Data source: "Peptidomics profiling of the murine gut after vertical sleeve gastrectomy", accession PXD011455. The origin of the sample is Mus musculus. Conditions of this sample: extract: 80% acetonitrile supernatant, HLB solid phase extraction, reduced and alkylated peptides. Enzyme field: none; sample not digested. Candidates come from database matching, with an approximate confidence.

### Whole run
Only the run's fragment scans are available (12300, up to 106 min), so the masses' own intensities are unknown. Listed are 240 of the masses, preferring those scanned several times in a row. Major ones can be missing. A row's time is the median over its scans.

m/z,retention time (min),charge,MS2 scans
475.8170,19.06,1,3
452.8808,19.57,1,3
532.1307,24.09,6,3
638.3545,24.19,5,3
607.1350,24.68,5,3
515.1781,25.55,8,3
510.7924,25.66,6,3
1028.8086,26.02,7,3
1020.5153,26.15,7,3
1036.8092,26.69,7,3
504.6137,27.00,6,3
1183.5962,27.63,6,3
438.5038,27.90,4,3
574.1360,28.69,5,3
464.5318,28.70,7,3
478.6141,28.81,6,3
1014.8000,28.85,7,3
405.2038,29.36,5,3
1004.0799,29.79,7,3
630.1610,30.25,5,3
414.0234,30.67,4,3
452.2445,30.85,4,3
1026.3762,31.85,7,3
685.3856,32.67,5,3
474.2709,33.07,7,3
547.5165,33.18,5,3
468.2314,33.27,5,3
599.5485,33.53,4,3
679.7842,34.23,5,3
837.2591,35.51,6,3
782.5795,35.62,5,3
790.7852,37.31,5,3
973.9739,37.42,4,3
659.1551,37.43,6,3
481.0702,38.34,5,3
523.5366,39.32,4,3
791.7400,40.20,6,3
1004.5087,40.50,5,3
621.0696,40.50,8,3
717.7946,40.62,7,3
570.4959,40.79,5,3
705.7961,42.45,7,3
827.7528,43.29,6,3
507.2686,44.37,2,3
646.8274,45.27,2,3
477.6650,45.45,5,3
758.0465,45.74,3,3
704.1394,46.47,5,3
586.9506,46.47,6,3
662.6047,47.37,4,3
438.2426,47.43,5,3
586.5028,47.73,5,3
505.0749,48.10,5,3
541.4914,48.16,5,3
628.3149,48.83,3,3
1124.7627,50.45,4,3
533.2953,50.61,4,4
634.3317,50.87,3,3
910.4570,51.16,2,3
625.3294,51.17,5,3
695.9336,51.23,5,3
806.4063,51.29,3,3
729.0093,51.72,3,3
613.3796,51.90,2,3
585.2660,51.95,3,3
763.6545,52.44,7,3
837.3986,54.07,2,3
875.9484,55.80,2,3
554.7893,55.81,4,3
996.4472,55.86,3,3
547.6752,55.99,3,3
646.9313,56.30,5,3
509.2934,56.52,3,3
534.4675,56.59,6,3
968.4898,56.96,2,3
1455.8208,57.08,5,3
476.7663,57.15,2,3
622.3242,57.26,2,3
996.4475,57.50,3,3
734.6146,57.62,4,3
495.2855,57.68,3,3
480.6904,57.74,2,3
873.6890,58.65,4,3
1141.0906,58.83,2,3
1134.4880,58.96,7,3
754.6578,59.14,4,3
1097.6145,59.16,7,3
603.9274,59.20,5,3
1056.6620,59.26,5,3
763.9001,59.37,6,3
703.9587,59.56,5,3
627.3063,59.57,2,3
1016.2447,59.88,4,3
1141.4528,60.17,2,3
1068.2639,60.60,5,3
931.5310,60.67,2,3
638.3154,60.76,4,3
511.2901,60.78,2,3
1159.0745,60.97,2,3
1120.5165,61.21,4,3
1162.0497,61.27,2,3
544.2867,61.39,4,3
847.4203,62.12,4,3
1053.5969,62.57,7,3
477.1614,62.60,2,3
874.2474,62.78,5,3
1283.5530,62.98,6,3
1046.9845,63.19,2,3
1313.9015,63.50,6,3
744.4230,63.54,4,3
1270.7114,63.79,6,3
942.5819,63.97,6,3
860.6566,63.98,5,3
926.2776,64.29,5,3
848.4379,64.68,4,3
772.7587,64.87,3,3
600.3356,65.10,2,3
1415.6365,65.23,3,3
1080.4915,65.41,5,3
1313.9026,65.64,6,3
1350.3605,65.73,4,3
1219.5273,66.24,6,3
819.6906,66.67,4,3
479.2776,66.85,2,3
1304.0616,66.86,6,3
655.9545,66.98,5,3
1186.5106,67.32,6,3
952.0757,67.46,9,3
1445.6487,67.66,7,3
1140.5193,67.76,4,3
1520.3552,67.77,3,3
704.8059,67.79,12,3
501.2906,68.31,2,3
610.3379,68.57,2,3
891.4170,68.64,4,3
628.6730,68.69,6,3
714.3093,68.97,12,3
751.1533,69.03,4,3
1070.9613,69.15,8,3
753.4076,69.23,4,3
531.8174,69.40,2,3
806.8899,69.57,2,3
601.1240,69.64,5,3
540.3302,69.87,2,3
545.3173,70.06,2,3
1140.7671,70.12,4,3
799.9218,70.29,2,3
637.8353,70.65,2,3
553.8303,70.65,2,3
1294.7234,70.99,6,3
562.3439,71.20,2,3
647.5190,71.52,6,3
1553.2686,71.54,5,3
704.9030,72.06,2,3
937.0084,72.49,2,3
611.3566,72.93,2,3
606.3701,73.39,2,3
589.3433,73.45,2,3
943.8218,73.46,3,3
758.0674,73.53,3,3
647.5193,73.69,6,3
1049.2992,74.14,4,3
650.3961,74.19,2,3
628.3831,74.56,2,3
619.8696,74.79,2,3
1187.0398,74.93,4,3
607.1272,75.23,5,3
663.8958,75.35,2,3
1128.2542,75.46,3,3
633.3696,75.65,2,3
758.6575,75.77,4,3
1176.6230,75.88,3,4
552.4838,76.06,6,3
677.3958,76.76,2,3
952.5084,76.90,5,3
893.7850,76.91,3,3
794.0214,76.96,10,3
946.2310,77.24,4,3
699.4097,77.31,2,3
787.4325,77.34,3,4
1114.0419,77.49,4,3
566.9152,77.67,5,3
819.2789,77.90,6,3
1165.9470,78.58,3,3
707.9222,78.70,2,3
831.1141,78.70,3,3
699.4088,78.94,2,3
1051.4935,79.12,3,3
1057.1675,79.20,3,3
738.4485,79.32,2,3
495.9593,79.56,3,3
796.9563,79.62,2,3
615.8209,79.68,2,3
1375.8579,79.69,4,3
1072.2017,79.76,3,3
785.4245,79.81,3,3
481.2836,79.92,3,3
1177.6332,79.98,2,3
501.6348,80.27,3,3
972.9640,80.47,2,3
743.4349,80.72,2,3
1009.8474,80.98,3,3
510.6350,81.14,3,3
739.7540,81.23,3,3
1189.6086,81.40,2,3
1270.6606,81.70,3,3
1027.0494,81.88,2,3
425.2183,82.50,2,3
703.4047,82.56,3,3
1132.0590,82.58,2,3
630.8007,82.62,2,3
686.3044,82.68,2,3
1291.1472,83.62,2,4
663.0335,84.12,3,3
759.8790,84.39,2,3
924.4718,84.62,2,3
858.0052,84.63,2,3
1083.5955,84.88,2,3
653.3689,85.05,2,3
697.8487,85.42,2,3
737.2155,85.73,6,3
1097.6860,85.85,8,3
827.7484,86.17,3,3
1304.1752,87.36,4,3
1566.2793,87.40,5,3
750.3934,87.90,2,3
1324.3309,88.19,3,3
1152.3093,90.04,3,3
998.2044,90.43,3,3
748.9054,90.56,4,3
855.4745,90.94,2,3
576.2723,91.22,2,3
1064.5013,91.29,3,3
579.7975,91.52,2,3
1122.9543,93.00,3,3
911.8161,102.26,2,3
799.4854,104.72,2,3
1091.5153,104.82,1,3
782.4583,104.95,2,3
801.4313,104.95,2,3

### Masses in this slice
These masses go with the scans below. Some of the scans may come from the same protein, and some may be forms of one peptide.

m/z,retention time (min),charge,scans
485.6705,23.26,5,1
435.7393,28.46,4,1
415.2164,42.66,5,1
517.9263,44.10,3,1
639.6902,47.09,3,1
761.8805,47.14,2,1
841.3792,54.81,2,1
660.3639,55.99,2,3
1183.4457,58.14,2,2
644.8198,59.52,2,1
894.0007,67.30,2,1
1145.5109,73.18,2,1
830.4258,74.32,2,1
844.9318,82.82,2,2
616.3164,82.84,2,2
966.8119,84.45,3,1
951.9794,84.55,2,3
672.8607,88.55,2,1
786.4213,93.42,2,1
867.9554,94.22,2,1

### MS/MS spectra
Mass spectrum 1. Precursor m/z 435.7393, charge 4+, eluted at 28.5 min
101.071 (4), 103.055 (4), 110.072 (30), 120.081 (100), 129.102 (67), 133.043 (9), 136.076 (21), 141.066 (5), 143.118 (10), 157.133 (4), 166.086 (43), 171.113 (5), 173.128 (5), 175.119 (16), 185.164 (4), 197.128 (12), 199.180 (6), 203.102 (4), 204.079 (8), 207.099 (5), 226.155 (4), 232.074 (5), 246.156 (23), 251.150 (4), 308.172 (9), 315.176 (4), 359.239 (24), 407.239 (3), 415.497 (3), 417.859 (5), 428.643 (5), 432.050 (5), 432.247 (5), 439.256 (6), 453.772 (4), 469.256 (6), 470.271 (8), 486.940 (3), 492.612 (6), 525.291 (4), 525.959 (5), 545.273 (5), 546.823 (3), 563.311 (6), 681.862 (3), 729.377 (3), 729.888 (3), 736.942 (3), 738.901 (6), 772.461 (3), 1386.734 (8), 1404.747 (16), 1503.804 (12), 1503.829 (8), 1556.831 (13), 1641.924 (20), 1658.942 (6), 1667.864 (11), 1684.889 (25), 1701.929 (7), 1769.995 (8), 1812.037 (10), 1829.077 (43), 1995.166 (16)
Proposed sequence: LGHLVHRKTC[Carbamidomethyl]TTVAF
Conf.: fairly confident, 90%
Protein: Large ribosomal subunit protein eL8 (Rpl7a, P12970)
Ion assignments: imm H at 110.072 | imm F at 120.081 | imm C(cam) at 133.043 | a2 at 143.118 | y1 at 166.086 | b2 at 171.113 | b3 at 308.172 | b7++ at 407.239 | b12-H2O at 1386.734 | b12 at 1404.747 | b13 at 1503.829 | b14-H2O at 1556.831

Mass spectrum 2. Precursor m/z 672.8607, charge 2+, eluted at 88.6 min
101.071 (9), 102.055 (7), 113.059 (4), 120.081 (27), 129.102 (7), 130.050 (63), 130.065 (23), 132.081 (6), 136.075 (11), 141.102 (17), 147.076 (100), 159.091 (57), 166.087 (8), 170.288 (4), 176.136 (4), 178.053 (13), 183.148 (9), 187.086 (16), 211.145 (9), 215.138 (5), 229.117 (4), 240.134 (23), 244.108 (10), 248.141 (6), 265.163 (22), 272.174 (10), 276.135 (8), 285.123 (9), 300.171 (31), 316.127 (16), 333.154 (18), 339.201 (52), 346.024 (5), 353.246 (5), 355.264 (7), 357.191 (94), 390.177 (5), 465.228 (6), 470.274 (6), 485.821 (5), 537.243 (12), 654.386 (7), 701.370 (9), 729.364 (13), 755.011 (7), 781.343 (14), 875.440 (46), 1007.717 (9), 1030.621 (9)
Proposed sequence: LWGLPLQFGWQ
Conf.: confident, 98%
Protein: Protein LEG1 homolog (Leg1, Q8C6C9)
Ion assignments: imm Q at 101.071 | imm F at 120.081 | y1-NH3 at 130.050 | y1 at 147.076 | imm W at 159.091 | int LP-CO at 183.148 | int LP at 211.145 | int WG at 244.108 | int QF-CO at 248.141 | a2 at 272.174 | int QF at 276.135 | b2 at 300.171 | y2-NH3 at 316.127 | y2 at 333.154 | int PLQ at 339.201 | b3 at 357.191 | y3 at 390.177 | b4 at 470.274 | y4 at 537.243 | y7 at 875.440

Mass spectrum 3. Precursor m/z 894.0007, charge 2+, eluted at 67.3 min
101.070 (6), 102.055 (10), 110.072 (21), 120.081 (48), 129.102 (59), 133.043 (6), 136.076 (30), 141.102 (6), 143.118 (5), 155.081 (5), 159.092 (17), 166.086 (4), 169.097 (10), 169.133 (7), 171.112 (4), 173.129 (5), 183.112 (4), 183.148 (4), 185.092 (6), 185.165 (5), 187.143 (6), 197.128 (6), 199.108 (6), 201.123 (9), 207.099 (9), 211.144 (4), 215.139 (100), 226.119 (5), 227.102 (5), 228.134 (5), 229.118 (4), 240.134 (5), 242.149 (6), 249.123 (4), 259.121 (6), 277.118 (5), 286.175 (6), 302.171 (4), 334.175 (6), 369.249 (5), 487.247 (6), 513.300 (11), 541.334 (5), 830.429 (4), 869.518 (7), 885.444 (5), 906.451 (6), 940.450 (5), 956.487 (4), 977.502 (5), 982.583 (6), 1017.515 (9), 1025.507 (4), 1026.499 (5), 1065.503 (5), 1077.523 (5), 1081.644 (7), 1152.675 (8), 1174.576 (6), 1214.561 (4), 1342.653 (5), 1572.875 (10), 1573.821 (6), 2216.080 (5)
Proposed sequence: IAEKLGGSLIVAFEGSPV
Conf.: fairly confident, 90%
Protein: Destrin (Dstn, Q9R0P5)
Ion assignments: imm E at 102.055 | imm F at 120.081 | y2-H2O at 197.128 | y2 at 215.139 | int LGG at 228.134 | a3 at 286.175 | y3 at 302.171 | b11++ at 541.334 | b9 at 869.518 | b10 at 982.583 | b11 at 1081.644 | b16 at 1572.875

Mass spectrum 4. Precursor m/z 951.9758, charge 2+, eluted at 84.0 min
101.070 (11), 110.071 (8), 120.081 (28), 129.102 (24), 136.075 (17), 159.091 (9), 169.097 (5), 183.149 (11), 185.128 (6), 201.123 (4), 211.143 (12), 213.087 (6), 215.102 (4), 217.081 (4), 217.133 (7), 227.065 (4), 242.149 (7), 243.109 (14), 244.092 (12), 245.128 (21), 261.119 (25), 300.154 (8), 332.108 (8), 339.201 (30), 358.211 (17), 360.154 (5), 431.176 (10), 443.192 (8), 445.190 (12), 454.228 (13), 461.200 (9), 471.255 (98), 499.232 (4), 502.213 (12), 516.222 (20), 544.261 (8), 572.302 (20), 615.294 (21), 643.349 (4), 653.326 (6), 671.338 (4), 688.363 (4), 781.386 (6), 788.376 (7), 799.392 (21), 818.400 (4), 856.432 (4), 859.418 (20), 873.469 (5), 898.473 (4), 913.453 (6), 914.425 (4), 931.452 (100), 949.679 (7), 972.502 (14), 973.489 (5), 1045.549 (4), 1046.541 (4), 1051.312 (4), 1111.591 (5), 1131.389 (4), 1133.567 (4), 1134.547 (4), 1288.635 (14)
Proposed sequence: VDTDIAPFIPDFTPLQN
Conf.: confident, 99%
Protein: Protein LEG1 homolog (Leg1, Q8C6C9)
Ion assignments: imm Q at 101.070 | imm F at 120.081 | int AP at 169.097 | int IP-CO at 183.149 | int IA at 185.128 | int IP at 211.143 | int PD at 213.087 | b2 at 215.102 | int DT at 217.081 | int PF-CO at 217.133 | int LQ at 242.149 | y2-H2O at 243.109 | y2-NH3 at 244.092 | int PF at 245.128 | y2 at 261.119 | int DIA at 300.154 | int DTD at 332.108 | int PLQ at 339.201 | int PFI at 358.211 | int PDF at 360.154 | b4 at 431.176 | int DTDI at 445.190 | y4-NH3 at 454.228 | int PDFT at 461.200 | y4 at 471.255 | b5 at 544.261 | y5 at 572.302 | b6 at 615.294 | int PDFTPL at 671.338 | b8 at 859.418 | y8-NH3 at 914.425 | y8 at 931.452 | b9 at 972.502

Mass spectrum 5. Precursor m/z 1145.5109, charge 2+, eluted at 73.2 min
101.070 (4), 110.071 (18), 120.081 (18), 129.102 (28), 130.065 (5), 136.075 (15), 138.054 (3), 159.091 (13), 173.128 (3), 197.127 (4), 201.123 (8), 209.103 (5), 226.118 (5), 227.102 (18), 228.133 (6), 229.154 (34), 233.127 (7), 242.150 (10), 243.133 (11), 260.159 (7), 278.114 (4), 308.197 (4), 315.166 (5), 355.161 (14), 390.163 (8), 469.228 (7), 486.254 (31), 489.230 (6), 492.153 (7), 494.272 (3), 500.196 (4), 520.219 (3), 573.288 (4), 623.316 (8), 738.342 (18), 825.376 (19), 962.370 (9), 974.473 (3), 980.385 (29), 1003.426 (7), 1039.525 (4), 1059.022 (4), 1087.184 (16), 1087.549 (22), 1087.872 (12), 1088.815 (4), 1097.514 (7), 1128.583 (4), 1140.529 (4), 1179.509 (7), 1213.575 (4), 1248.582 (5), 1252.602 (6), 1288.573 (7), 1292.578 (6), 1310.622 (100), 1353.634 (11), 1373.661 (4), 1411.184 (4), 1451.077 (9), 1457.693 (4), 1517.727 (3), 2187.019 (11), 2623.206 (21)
Proposed sequence: EVSDSSDPYPPLWEDSPEQL
Conf.: fairly confident, 90%
Protein: Protein LEG1 homolog (Leg1, Q8C6C9)
Ion assignments: imm Q at 101.070 | imm Y at 136.075 | imm W at 159.091 | a2 at 201.123 | y2-H2O at 242.150 | y2-NH3 at 243.133 | y2 at 260.159 | int PPL at 308.197 | int PEQ at 355.161 | y4-NH3 at 469.228 | y4 at 486.254 | int PPLW at 494.272 | b5-H2O at 500.196 | y5 at 573.288 | int PPLWE at 623.316 | int PPLWED at 738.342 | b9-H2O at 962.370 | b9 at 980.385 | y8 at 1003.426 | y10 at 1213.575 | y11 at 1310.622

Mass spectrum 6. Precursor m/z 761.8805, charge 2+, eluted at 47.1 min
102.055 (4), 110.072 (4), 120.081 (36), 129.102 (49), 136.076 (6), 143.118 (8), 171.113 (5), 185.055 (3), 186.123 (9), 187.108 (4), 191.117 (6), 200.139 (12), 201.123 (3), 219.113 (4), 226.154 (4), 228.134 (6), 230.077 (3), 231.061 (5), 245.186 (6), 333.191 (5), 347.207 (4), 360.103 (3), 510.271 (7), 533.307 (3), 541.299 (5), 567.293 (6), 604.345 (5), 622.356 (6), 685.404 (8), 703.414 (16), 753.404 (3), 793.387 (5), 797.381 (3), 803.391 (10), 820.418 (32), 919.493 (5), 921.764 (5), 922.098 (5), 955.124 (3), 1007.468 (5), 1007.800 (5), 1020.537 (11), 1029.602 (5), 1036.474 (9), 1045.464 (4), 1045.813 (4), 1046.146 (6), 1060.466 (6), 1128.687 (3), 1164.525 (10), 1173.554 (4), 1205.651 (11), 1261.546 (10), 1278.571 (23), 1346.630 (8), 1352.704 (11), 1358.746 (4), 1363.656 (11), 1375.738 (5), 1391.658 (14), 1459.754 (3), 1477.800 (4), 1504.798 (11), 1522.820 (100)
Proposed sequence: FAKYGPENEQNLL
Conf.: confident, 99%
Protein: Protein LEG1 homolog (Leg1, Q8C6C9)
Ion assignments: imm E at 102.055 | imm F at 120.081 | imm Y at 136.076 | a2 at 191.117 | b2 at 219.113 | y2 at 245.186 | b3 at 347.207 | b4 at 510.271 | b5 at 567.293 | b7 at 793.387 | b9 at 1036.474 | b10 at 1164.525 | b11-NH3 at 1261.546 | b11 at 1278.571 | a12 at 1363.656 | b12 at 1391.658

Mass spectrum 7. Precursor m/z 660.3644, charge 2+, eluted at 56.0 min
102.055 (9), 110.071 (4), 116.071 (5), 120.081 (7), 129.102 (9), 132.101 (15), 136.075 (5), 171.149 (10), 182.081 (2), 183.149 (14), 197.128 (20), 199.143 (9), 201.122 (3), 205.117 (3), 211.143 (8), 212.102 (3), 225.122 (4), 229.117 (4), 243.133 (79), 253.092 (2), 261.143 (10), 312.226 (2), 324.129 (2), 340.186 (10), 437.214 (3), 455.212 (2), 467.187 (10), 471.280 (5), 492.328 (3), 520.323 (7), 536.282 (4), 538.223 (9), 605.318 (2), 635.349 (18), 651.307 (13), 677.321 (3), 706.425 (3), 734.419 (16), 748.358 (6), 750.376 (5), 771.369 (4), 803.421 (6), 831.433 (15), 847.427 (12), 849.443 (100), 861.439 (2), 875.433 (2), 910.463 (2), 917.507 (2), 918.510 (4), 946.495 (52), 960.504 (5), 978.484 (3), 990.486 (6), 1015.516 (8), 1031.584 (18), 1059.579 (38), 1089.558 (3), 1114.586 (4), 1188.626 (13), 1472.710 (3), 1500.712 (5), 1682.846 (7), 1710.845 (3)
Proposed sequence: VVIAHDVDPIEL
Conf.: confident, 99%
Protein: Large ribosomal subunit protein eL8 (Rpl7a, P12970)
Ion assignments: imm E at 102.055 | imm H at 110.071 | y1 at 132.101 | a2 at 171.149 | int PI-CO at 183.149 | b2 at 199.143 | int PI at 211.143 | y2-H2O at 243.133 | int HD at 253.092 | y2 at 261.143 | b3 at 312.226 | int AHD at 324.129 | int PIE at 340.186 | int IAHD at 437.214 | int DPIE at 455.212 | int HDVD at 467.187 | y4 at 471.280 | a5 at 492.328 | b5 at 520.323 | b6 at 635.349 | a7 at 706.425 | b7 at 734.419 | b8-H2O at 831.433 | b8 at 849.443 | b9 at 946.495 | y9-H2O at 990.486 | a10 at 1031.584 | b10 at 1059.579 | b11 at 1188.626

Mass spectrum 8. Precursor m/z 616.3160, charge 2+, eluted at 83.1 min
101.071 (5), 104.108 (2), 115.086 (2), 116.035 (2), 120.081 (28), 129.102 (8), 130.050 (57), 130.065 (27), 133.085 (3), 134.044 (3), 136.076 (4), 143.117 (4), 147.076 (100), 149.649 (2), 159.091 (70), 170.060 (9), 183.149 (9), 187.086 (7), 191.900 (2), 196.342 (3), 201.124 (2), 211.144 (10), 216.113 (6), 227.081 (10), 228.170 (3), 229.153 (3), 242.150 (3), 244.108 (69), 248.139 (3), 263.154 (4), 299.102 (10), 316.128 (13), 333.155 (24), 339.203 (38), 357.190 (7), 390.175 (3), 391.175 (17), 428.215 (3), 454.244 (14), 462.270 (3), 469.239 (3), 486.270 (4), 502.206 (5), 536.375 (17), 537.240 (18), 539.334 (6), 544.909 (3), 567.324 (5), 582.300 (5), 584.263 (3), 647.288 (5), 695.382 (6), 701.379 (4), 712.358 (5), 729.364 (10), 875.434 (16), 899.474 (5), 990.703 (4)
Relative to scan 2, this peptide measures about 113.09 Da lighter. Shared peaks include that scan's y1, y2, y3, y4 and y7. Shifted by that mass: that scan's b3 to 244.108 (b2 here), b4 to 357.190 (b3 here).
Proposed sequence: WGLPLQFGWQ
Conf.: confident, 99%
Protein: Protein LEG1 homolog (Leg1, Q8C6C9)
Ion assignments: imm Q at 101.071 | imm F at 120.081 | y1-NH3 at 130.050 | y1 at 147.076 | imm W at 159.091 | int LP-CO at 183.149 | int LP at 211.144 | a2 at 216.113 | int LQ at 242.150 | b2 at 244.108 | y2-NH3 at 316.128 | y2 at 333.155 | int PLQ at 339.203 | b3 at 357.190 | y3 at 390.175 | int FGW at 391.175 | b4 at 454.244 | int PLQF at 486.270 | y4 at 537.240 | a5 at 539.334 | b5 at 567.324 | b6 at 695.382 | int PLQFGW at 729.364 | y7 at 875.434 | b8 at 899.474

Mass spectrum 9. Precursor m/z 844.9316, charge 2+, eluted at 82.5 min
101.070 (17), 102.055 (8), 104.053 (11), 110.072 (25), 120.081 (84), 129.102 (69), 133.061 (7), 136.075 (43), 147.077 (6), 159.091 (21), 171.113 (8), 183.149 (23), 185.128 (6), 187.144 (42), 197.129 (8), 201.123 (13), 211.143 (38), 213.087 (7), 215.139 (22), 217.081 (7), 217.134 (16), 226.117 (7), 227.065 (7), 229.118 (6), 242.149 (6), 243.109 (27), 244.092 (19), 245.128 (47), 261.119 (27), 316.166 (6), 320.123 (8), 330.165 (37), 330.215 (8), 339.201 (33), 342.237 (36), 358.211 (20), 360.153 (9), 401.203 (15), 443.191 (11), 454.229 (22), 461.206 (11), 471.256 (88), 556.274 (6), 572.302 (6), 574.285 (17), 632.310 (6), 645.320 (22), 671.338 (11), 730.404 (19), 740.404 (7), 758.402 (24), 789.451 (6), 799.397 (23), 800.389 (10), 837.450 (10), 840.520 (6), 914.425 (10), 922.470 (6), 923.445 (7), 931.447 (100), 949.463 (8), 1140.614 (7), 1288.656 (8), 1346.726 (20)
Against scan 4, this peptide measures about 214.09 Da lighter. Recurring here: that scan's y2, y4, y5 and y8. Moved by the same mass: that scan's b4 to 217.081 (b2 here), b5 to 330.165 (b3 here), b6 to 401.203 (b4 here), b8 to 645.320 (b6 here), b9 to 758.402 (b7 here).
Proposed sequence: TDIAPFIPDFTPLQN
Conf.: confident, 99%
Protein: Protein LEG1 homolog (Leg1, Q8C6C9)
Ion assignments: imm Q at 101.070 | imm F at 120.081 | y1 at 133.061 | b2 at 217.081 | y2-H2O at 243.109 | y2-NH3 at 244.092 | y2 at 261.119 | int APF at 316.166 | b3 at 330.165 | int PLQ at 339.201 | int PFI at 358.211 | int PDF at 360.153 | b4 at 401.203 | y4-NH3 at 454.229 | y4 at 471.256 | y5 at 572.302 | b6 at 645.320 | int PDFTPL at 671.338 | b7 at 758.402 | b8-H2O at 837.450 | y8-NH3 at 914.425 | y8 at 931.447 | y11 at 1288.656

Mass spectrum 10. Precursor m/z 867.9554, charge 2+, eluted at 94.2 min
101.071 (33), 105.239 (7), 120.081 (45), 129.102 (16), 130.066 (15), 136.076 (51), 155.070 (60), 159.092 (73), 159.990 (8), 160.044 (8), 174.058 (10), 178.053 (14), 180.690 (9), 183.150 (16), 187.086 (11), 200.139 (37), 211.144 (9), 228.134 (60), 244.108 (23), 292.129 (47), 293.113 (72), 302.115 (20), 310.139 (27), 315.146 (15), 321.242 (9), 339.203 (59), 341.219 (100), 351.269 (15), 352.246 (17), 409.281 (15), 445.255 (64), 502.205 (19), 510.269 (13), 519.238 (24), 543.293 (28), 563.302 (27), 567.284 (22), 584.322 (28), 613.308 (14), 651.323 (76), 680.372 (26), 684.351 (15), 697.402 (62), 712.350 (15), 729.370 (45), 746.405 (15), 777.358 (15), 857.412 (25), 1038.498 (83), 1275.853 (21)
Proposed sequence: NLLWGLPLQFGWQY
Conf.: fairly confident, 90%
Protein: Protein LEG1 homolog (Leg1, Q8C6C9)
Ion assignments: imm Q at 101.071 | imm F at 120.081 | imm Y at 136.076 | imm W at 159.092 | int LP-CO at 183.150 | a2 at 200.139 | int LP at 211.144 | b2 at 228.134 | int WG at 244.108 | y2-H2O at 292.129 | y2-NH3 at 293.113 | y2 at 310.139 | int WQ at 315.146 | int PLQ at 339.203 | b3 at 341.219 | b4-NH3 at 510.269 | int QFGW at 519.238 | int PLQFG at 543.293 | b5 at 584.322 | b6-NH3 at 680.372 | b6 at 697.402 | int PLQFGW at 729.370 | y8 at 1038.498

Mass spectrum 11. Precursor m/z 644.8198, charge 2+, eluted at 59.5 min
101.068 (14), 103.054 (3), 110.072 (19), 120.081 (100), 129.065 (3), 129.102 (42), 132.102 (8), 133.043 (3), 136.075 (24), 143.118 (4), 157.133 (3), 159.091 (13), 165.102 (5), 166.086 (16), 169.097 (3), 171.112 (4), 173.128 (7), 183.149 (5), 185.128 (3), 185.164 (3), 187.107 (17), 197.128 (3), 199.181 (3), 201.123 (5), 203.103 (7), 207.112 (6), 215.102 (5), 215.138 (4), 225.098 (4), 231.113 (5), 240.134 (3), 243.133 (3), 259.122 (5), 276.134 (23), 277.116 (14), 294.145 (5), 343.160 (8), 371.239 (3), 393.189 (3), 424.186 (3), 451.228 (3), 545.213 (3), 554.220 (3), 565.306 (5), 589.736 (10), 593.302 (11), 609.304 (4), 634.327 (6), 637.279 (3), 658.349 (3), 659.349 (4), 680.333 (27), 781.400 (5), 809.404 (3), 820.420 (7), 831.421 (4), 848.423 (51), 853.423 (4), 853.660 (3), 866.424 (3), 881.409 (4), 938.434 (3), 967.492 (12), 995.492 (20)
Proposed sequence: DVQLHSPAFQF
Conf.: confident, 98%
Protein: Clusterin (Clu, Q06890)
Ion assignments: imm H at 110.072 | imm F at 120.081 | y1 at 166.086 | int PA at 169.097 | a2 at 187.107 | b2 at 215.102 | int HS at 225.098 | y2-H2O at 276.134 | y2-NH3 at 277.116 | y2 at 294.145 | b3 at 343.160 | int HSPA at 393.189 | y3-NH3 at 424.186 | a5 at 565.306 | b5 at 593.302 | y5 at 609.304 | b6 at 680.333 | b8 at 848.423 | a9 at 967.492 | b9 at 995.492

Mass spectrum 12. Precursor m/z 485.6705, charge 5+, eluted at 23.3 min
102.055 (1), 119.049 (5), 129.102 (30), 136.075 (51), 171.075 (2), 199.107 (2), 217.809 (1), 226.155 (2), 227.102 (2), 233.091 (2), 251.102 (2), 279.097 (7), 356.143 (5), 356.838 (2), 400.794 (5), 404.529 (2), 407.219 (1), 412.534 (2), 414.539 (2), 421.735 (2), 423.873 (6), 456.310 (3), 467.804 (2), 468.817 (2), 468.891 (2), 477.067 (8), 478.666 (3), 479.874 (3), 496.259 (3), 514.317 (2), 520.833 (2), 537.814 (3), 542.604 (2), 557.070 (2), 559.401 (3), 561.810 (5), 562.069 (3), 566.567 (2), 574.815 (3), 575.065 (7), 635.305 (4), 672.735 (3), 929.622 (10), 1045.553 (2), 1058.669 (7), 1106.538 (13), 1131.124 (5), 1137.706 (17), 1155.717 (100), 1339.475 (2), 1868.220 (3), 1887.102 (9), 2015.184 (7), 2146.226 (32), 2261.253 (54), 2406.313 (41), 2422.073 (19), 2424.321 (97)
Proposed sequence: YDMKVRKC[Carbamidomethyl]STPEEIKKRKK
Conf.: confident, 99%
Protein: Destrin (Dstn, Q9R0P5)
Ion assignments: imm E at 102.055 | y1-H2O at 129.102 | imm Y at 136.075 | int TP at 199.107 | int PE at 227.102 | a2 at 251.102 | b2 at 279.097 | int PEE at 356.143 | y6++ at 400.794 | b10+++ at 423.873 | y7-H2O++ at 456.310 | y8-H2O++ at 520.833 | y4 at 559.401 | b10++ at 635.305 | y7 at 929.622 | y8 at 1058.669 | y18++ at 1131.124 | y9-H2O at 1137.706 | y9 at 1155.717 | y15 at 1887.102 | y16 at 2015.184 | y17 at 2146.226 | y18 at 2261.253 | parent at 2424.321

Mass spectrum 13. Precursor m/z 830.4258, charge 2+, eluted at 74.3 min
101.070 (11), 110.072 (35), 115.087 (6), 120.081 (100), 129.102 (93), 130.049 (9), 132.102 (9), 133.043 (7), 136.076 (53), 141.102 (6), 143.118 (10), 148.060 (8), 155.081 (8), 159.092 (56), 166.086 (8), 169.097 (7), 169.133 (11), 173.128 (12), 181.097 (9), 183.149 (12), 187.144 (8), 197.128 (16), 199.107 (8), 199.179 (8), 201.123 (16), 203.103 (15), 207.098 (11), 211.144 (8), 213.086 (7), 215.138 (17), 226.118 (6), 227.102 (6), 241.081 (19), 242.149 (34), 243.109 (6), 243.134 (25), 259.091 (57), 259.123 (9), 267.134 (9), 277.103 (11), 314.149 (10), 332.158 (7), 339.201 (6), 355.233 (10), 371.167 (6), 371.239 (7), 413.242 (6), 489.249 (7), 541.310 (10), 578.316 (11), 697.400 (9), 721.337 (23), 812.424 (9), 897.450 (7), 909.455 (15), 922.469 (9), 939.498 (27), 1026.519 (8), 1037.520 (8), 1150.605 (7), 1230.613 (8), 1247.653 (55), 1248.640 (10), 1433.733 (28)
Proposed sequence: AAVLWGVNQPFSIEE
Conf.: confident, 99%
Protein: All-trans-retinol dehydrogenase [NAD(+)] ADH7 (Adh7, Q64437)
Ion assignments: imm Q at 101.070 | a2 at 115.087 | imm F at 120.081 | y1-H2O at 130.049 | y1 at 148.060 | imm W at 159.092 | b3 at 242.149 | y2-H2O at 259.091 | y2 at 277.103 | int PFS-H2O at 314.149 | int PFS at 332.158 | b4 at 355.233 | b5 at 541.310 | b7 at 697.400 | y6 at 721.337 | b9-NH3 at 922.469 | b9 at 939.498

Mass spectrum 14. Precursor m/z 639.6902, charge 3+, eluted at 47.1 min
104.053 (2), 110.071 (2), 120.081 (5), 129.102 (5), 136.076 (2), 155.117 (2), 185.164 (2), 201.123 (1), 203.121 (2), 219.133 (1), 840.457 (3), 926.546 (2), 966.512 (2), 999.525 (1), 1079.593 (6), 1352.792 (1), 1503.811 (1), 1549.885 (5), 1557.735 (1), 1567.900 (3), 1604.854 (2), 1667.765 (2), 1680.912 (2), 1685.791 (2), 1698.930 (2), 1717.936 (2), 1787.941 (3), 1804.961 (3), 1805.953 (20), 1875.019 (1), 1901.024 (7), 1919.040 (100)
Proposed sequence: LVTRQSLQKAVQQSMLS
Conf.: fairly confident, 90%
Protein: Tax1-binding protein 3 (Tax1bp3, Q9DBG9)
Ion assignments: imm M at 104.053 | a2 at 185.164 | y2-H2O at 201.123 | y2 at 219.133 | b8 at 926.546 | b12 at 1352.792 | b14-H2O at 1549.885 | b14 at 1567.900 | b15-H2O at 1680.912 | b15 at 1698.930

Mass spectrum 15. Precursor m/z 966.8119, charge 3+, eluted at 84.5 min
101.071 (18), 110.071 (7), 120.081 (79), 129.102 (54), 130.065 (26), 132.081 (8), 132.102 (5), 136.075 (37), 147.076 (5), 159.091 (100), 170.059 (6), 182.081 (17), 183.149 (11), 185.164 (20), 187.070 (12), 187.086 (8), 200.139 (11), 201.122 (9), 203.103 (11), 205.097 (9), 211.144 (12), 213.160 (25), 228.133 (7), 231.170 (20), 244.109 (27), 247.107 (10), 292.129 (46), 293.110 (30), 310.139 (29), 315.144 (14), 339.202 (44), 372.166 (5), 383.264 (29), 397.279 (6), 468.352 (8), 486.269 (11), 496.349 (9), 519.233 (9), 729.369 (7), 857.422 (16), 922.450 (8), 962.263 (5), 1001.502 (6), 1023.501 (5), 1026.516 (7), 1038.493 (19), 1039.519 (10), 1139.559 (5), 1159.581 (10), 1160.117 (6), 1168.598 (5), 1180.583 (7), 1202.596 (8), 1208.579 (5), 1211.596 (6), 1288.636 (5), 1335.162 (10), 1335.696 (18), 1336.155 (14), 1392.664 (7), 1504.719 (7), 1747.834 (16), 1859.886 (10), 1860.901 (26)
Compared with scan 10, the neutral mass is about 1163.52 Da heavier. The peaks in common include scan 10's y2 and y8. Moved by the same mass: that scan's b3 to 1504.719 (b13 here), b5 to 1747.834 (b15 here), b6 to 1860.901 (b16 here).
Proposed sequence: FAKYGPENEQNLLWGLPLQFGWQY
Conf.: tentative, 60%
Competing matches: other, tentative, 40%
Protein: Protein LEG1 homolog (Leg1, Q8C6C9), if the peptide is right
Ion assignments: imm Q at 101.071 | imm F at 120.081 | imm Y at 136.075 | imm W at 159.091 | y1 at 182.081 | y2-H2O at 292.129 | y2-NH3 at 293.110 | y2 at 310.139 | int PLQ at 339.202 | int GWQ at 372.166 | int PLQF at 486.269 | int QFGW at 519.233 | int PLQFGW at 729.369 | b16-NH3++ at 922.450 | y8 at 1038.493 | y10 at 1208.579 | b13 at 1504.719 | b15 at 1747.834 | b16 at 1860.901

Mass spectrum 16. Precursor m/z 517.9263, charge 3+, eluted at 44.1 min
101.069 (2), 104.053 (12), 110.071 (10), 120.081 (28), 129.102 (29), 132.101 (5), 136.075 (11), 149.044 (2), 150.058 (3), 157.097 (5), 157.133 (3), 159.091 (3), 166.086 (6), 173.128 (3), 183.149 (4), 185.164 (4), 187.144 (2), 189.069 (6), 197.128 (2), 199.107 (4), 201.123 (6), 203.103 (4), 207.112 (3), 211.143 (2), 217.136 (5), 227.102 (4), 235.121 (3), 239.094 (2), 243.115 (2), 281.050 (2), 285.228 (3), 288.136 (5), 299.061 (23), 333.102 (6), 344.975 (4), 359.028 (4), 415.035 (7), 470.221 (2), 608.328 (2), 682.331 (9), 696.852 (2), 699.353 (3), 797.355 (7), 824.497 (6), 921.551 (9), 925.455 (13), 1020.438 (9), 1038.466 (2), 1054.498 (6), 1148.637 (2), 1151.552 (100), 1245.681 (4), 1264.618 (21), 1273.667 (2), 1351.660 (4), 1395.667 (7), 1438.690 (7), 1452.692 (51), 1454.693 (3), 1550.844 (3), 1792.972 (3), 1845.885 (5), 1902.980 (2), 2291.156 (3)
Proposed sequence: VGMLPEKDC[Carbamidomethyl]RYAL
Conf.: confident, 99%
Protein: Destrin (Dstn, Q9R0P5)
Ion assignments: imm M at 104.053 | a2 at 129.102 | y1 at 132.101 | imm Y at 136.075 | b2 at 157.097 | int LP-CO at 183.149 | int GM at 189.069 | int PE-CO at 199.107 | int LP at 211.143 | int PE at 227.102 | b3 at 288.136 | int PEKD at 470.221 | y5 at 682.331 | y6 at 797.355 | y7 at 925.455 | y8 at 1054.498 | y9 at 1151.552 | y10 at 1264.618 | y11 at 1395.667 | y12 at 1452.692

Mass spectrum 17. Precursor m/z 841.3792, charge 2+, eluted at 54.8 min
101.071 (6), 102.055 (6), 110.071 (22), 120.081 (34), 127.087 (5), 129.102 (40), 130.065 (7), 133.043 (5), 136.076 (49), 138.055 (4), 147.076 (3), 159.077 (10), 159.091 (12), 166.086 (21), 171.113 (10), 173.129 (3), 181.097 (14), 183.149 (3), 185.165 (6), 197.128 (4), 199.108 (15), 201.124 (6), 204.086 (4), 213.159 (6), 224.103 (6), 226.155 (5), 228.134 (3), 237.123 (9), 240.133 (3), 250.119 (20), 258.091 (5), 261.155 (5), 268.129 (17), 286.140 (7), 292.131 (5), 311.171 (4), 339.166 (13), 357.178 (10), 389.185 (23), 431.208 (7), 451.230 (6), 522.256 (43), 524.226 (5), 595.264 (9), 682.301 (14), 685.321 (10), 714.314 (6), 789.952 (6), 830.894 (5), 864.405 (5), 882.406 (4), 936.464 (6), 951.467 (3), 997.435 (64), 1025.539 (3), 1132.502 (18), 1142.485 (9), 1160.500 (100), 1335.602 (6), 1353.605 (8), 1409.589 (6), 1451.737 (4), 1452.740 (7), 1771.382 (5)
Proposed sequence: WEAHASSLDYPTSAF
Conf.: confident, 99%
Protein: Protein LEG1 homolog (Leg1, Q8C6C9)
Ion assignments: imm E at 102.055 | imm H at 110.071 | imm F at 120.081 | imm Y at 136.076 | int AS at 159.077 | imm W at 159.091 | y1 at 166.086 | int PT-CO at 171.113 | int SL-CO at 173.129 | int PT-H2O at 181.097 | int PT at 199.108 | int SL at 201.124 | y2 at 237.123 | int PTS-H2O at 268.129 | int PTS at 286.140 | int PTSA at 357.178 | y5 at 522.256 | b4 at 524.226 | b5 at 595.264 | b6 at 682.301 | y6 at 685.321 | b13-H2O++ at 714.314 | b8-H2O at 864.405 | b8 at 882.406 | b9 at 997.435 | a10 at 1132.502 | b10-H2O at 1142.485 | b10 at 1160.500

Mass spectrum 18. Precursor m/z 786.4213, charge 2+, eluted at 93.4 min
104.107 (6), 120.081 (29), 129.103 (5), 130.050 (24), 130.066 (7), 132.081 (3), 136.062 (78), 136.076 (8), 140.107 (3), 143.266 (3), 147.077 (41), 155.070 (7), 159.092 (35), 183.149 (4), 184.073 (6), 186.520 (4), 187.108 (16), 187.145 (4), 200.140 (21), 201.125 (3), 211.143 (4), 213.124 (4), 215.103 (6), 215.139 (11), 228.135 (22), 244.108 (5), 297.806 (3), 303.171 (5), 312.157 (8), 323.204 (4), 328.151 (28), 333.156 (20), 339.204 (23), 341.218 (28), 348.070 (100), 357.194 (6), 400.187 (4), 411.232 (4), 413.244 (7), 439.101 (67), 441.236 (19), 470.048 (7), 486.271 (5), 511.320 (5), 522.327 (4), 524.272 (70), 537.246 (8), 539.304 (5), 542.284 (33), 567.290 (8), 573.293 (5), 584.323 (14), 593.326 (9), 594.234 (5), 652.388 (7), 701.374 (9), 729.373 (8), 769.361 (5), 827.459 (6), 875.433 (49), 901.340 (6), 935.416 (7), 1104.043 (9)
Relative to scan 10, this peptide measures about 163.07 Da lighter. The peaks in common include that scan's b2, b3 and b5. Moved by the same mass: scan 10's y2 to 147.077 (y1 here), y8 to 875.433 (y7 here).
Proposed sequence: NLLWGLPLQFGWQ
Conf.: confident, 99%
Protein: Protein LEG1 homolog (Leg1, Q8C6C9)
Ion assignments: imm F at 120.081 | y1-NH3 at 130.050 | y1 at 147.077 | imm W at 159.092 | a2 at 200.140 | b2 at 228.135 | b3-H2O at 323.204 | y2 at 333.156 | int PLQ at 339.204 | b3 at 341.218 | int LWG at 357.194 | int PLQF at 486.271 | y4 at 537.246 | b5-NH3 at 567.290 | b5 at 584.323 | int PLQFGW at 729.373 | y7 at 875.433

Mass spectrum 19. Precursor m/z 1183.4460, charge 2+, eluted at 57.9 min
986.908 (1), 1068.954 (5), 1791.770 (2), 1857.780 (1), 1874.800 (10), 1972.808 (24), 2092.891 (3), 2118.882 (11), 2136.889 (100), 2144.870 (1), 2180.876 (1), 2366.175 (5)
Proposed sequence: none found

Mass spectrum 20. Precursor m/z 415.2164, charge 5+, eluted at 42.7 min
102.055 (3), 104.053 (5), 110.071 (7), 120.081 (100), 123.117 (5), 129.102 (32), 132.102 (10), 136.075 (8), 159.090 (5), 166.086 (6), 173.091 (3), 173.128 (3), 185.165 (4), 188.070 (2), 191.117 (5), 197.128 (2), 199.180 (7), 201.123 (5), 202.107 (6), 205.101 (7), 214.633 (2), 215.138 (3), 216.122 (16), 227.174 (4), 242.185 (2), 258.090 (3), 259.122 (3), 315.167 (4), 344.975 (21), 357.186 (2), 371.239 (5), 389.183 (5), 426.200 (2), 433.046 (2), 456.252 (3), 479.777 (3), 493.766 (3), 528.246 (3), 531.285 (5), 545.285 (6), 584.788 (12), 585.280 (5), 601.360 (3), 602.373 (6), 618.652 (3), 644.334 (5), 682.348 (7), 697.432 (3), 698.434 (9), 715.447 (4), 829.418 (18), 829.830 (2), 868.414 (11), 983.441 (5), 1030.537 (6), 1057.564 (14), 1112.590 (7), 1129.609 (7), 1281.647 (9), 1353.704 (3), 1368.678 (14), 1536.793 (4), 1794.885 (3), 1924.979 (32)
Proposed sequence: FAERVTSLGKDWHRPC[Carbamidomethyl]L
Conf.: confident, 99%
Protein: Cysteine-rich protein 1 (Crip1, P63254)
Ion assignments: imm E at 102.055 | imm H at 110.071 | imm F at 120.081 | y1 at 132.102 | imm W at 159.090 | int VT-CO at 173.128 | a2 at 191.117 | int VT at 201.123 | int PC[Carbamidomethyl] at 258.090 | int AER at 357.186 | y3 at 389.183 | y6-NH3++ at 426.200 | int AERV at 456.252 | y4 at 545.285 | y9++ at 584.788 | y15+++ at 618.652 | y5 at 682.348 | y6 at 868.414 | y7 at 983.441 | y10 at 1281.647 | y11 at 1368.678 | y16 at 1924.979

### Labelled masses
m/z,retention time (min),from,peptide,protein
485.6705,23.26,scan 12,YDMKVRKC[Carbamidomethyl]STPEEIKKRKK,Dstn
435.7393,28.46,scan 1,LGHLVHRKTC[Carbamidomethyl]TTVAF,Rpl7a
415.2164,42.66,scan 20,FAERVTSLGKDWHRPC[Carbamidomethyl]L,Crip1
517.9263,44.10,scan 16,VGMLPEKDC[Carbamidomethyl]RYAL,Dstn
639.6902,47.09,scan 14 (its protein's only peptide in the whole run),LVTRQSLQKAVQQSMLS,Tax1bp3 (rests on one peptide)
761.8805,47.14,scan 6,FAKYGPENEQNLL,Leg1
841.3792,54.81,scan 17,WEAHASSLDYPTSAF,Leg1
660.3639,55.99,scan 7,VVIAHDVDPIEL,Rpl7a
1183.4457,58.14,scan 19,unlabelled,-
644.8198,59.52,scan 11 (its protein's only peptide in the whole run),DVQLHSPAFQF,Clu (rests on one peptide)
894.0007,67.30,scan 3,IAEKLGGSLIVAFEGSPV,Dstn
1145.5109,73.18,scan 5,EVSDSSDPYPPLWEDSPEQL,Leg1
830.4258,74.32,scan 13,AAVLWGVNQPFSIEE,Adh7
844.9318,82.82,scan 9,TDIAPFIPDFTPLQN,Leg1
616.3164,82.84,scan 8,WGLPLQFGWQ,Leg1
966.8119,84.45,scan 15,FAKYGPENEQNLLWGLPLQFGWQY (uncertain),"Leg1, if the peptide is right"
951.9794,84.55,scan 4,VDTDIAPFIPDFTPLQN,Leg1
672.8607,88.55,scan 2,LWGLPLQFGWQ,Leg1
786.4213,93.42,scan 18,NLLWGLPLQFGWQ,Leg1
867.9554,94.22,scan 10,NLLWGLPLQFGWQY,Leg1

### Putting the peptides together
- Scans 1 and 7: 2 peptides of Large ribosomal subunit protein eL8 (Rpl7a, P12970). These scans cover residues 155-166 and 190-204 of its 266 residues.
- Scans 2, 4, 5, 6, 8, 9, 10, 17 and 18: 9 peptides of Protein LEG1 homolog (Leg1, Q8C6C9). These scans cover residues 21-40, 75-98, 208-222 and 272-288 of its 337 residues. Scan 15 may belong here too.
- Scans 3, 12 and 16: 3 peptides of Destrin (Dstn, Q9R0P5). These scans cover residues 16-34, 72-84 and 148-165 of its 165 residues.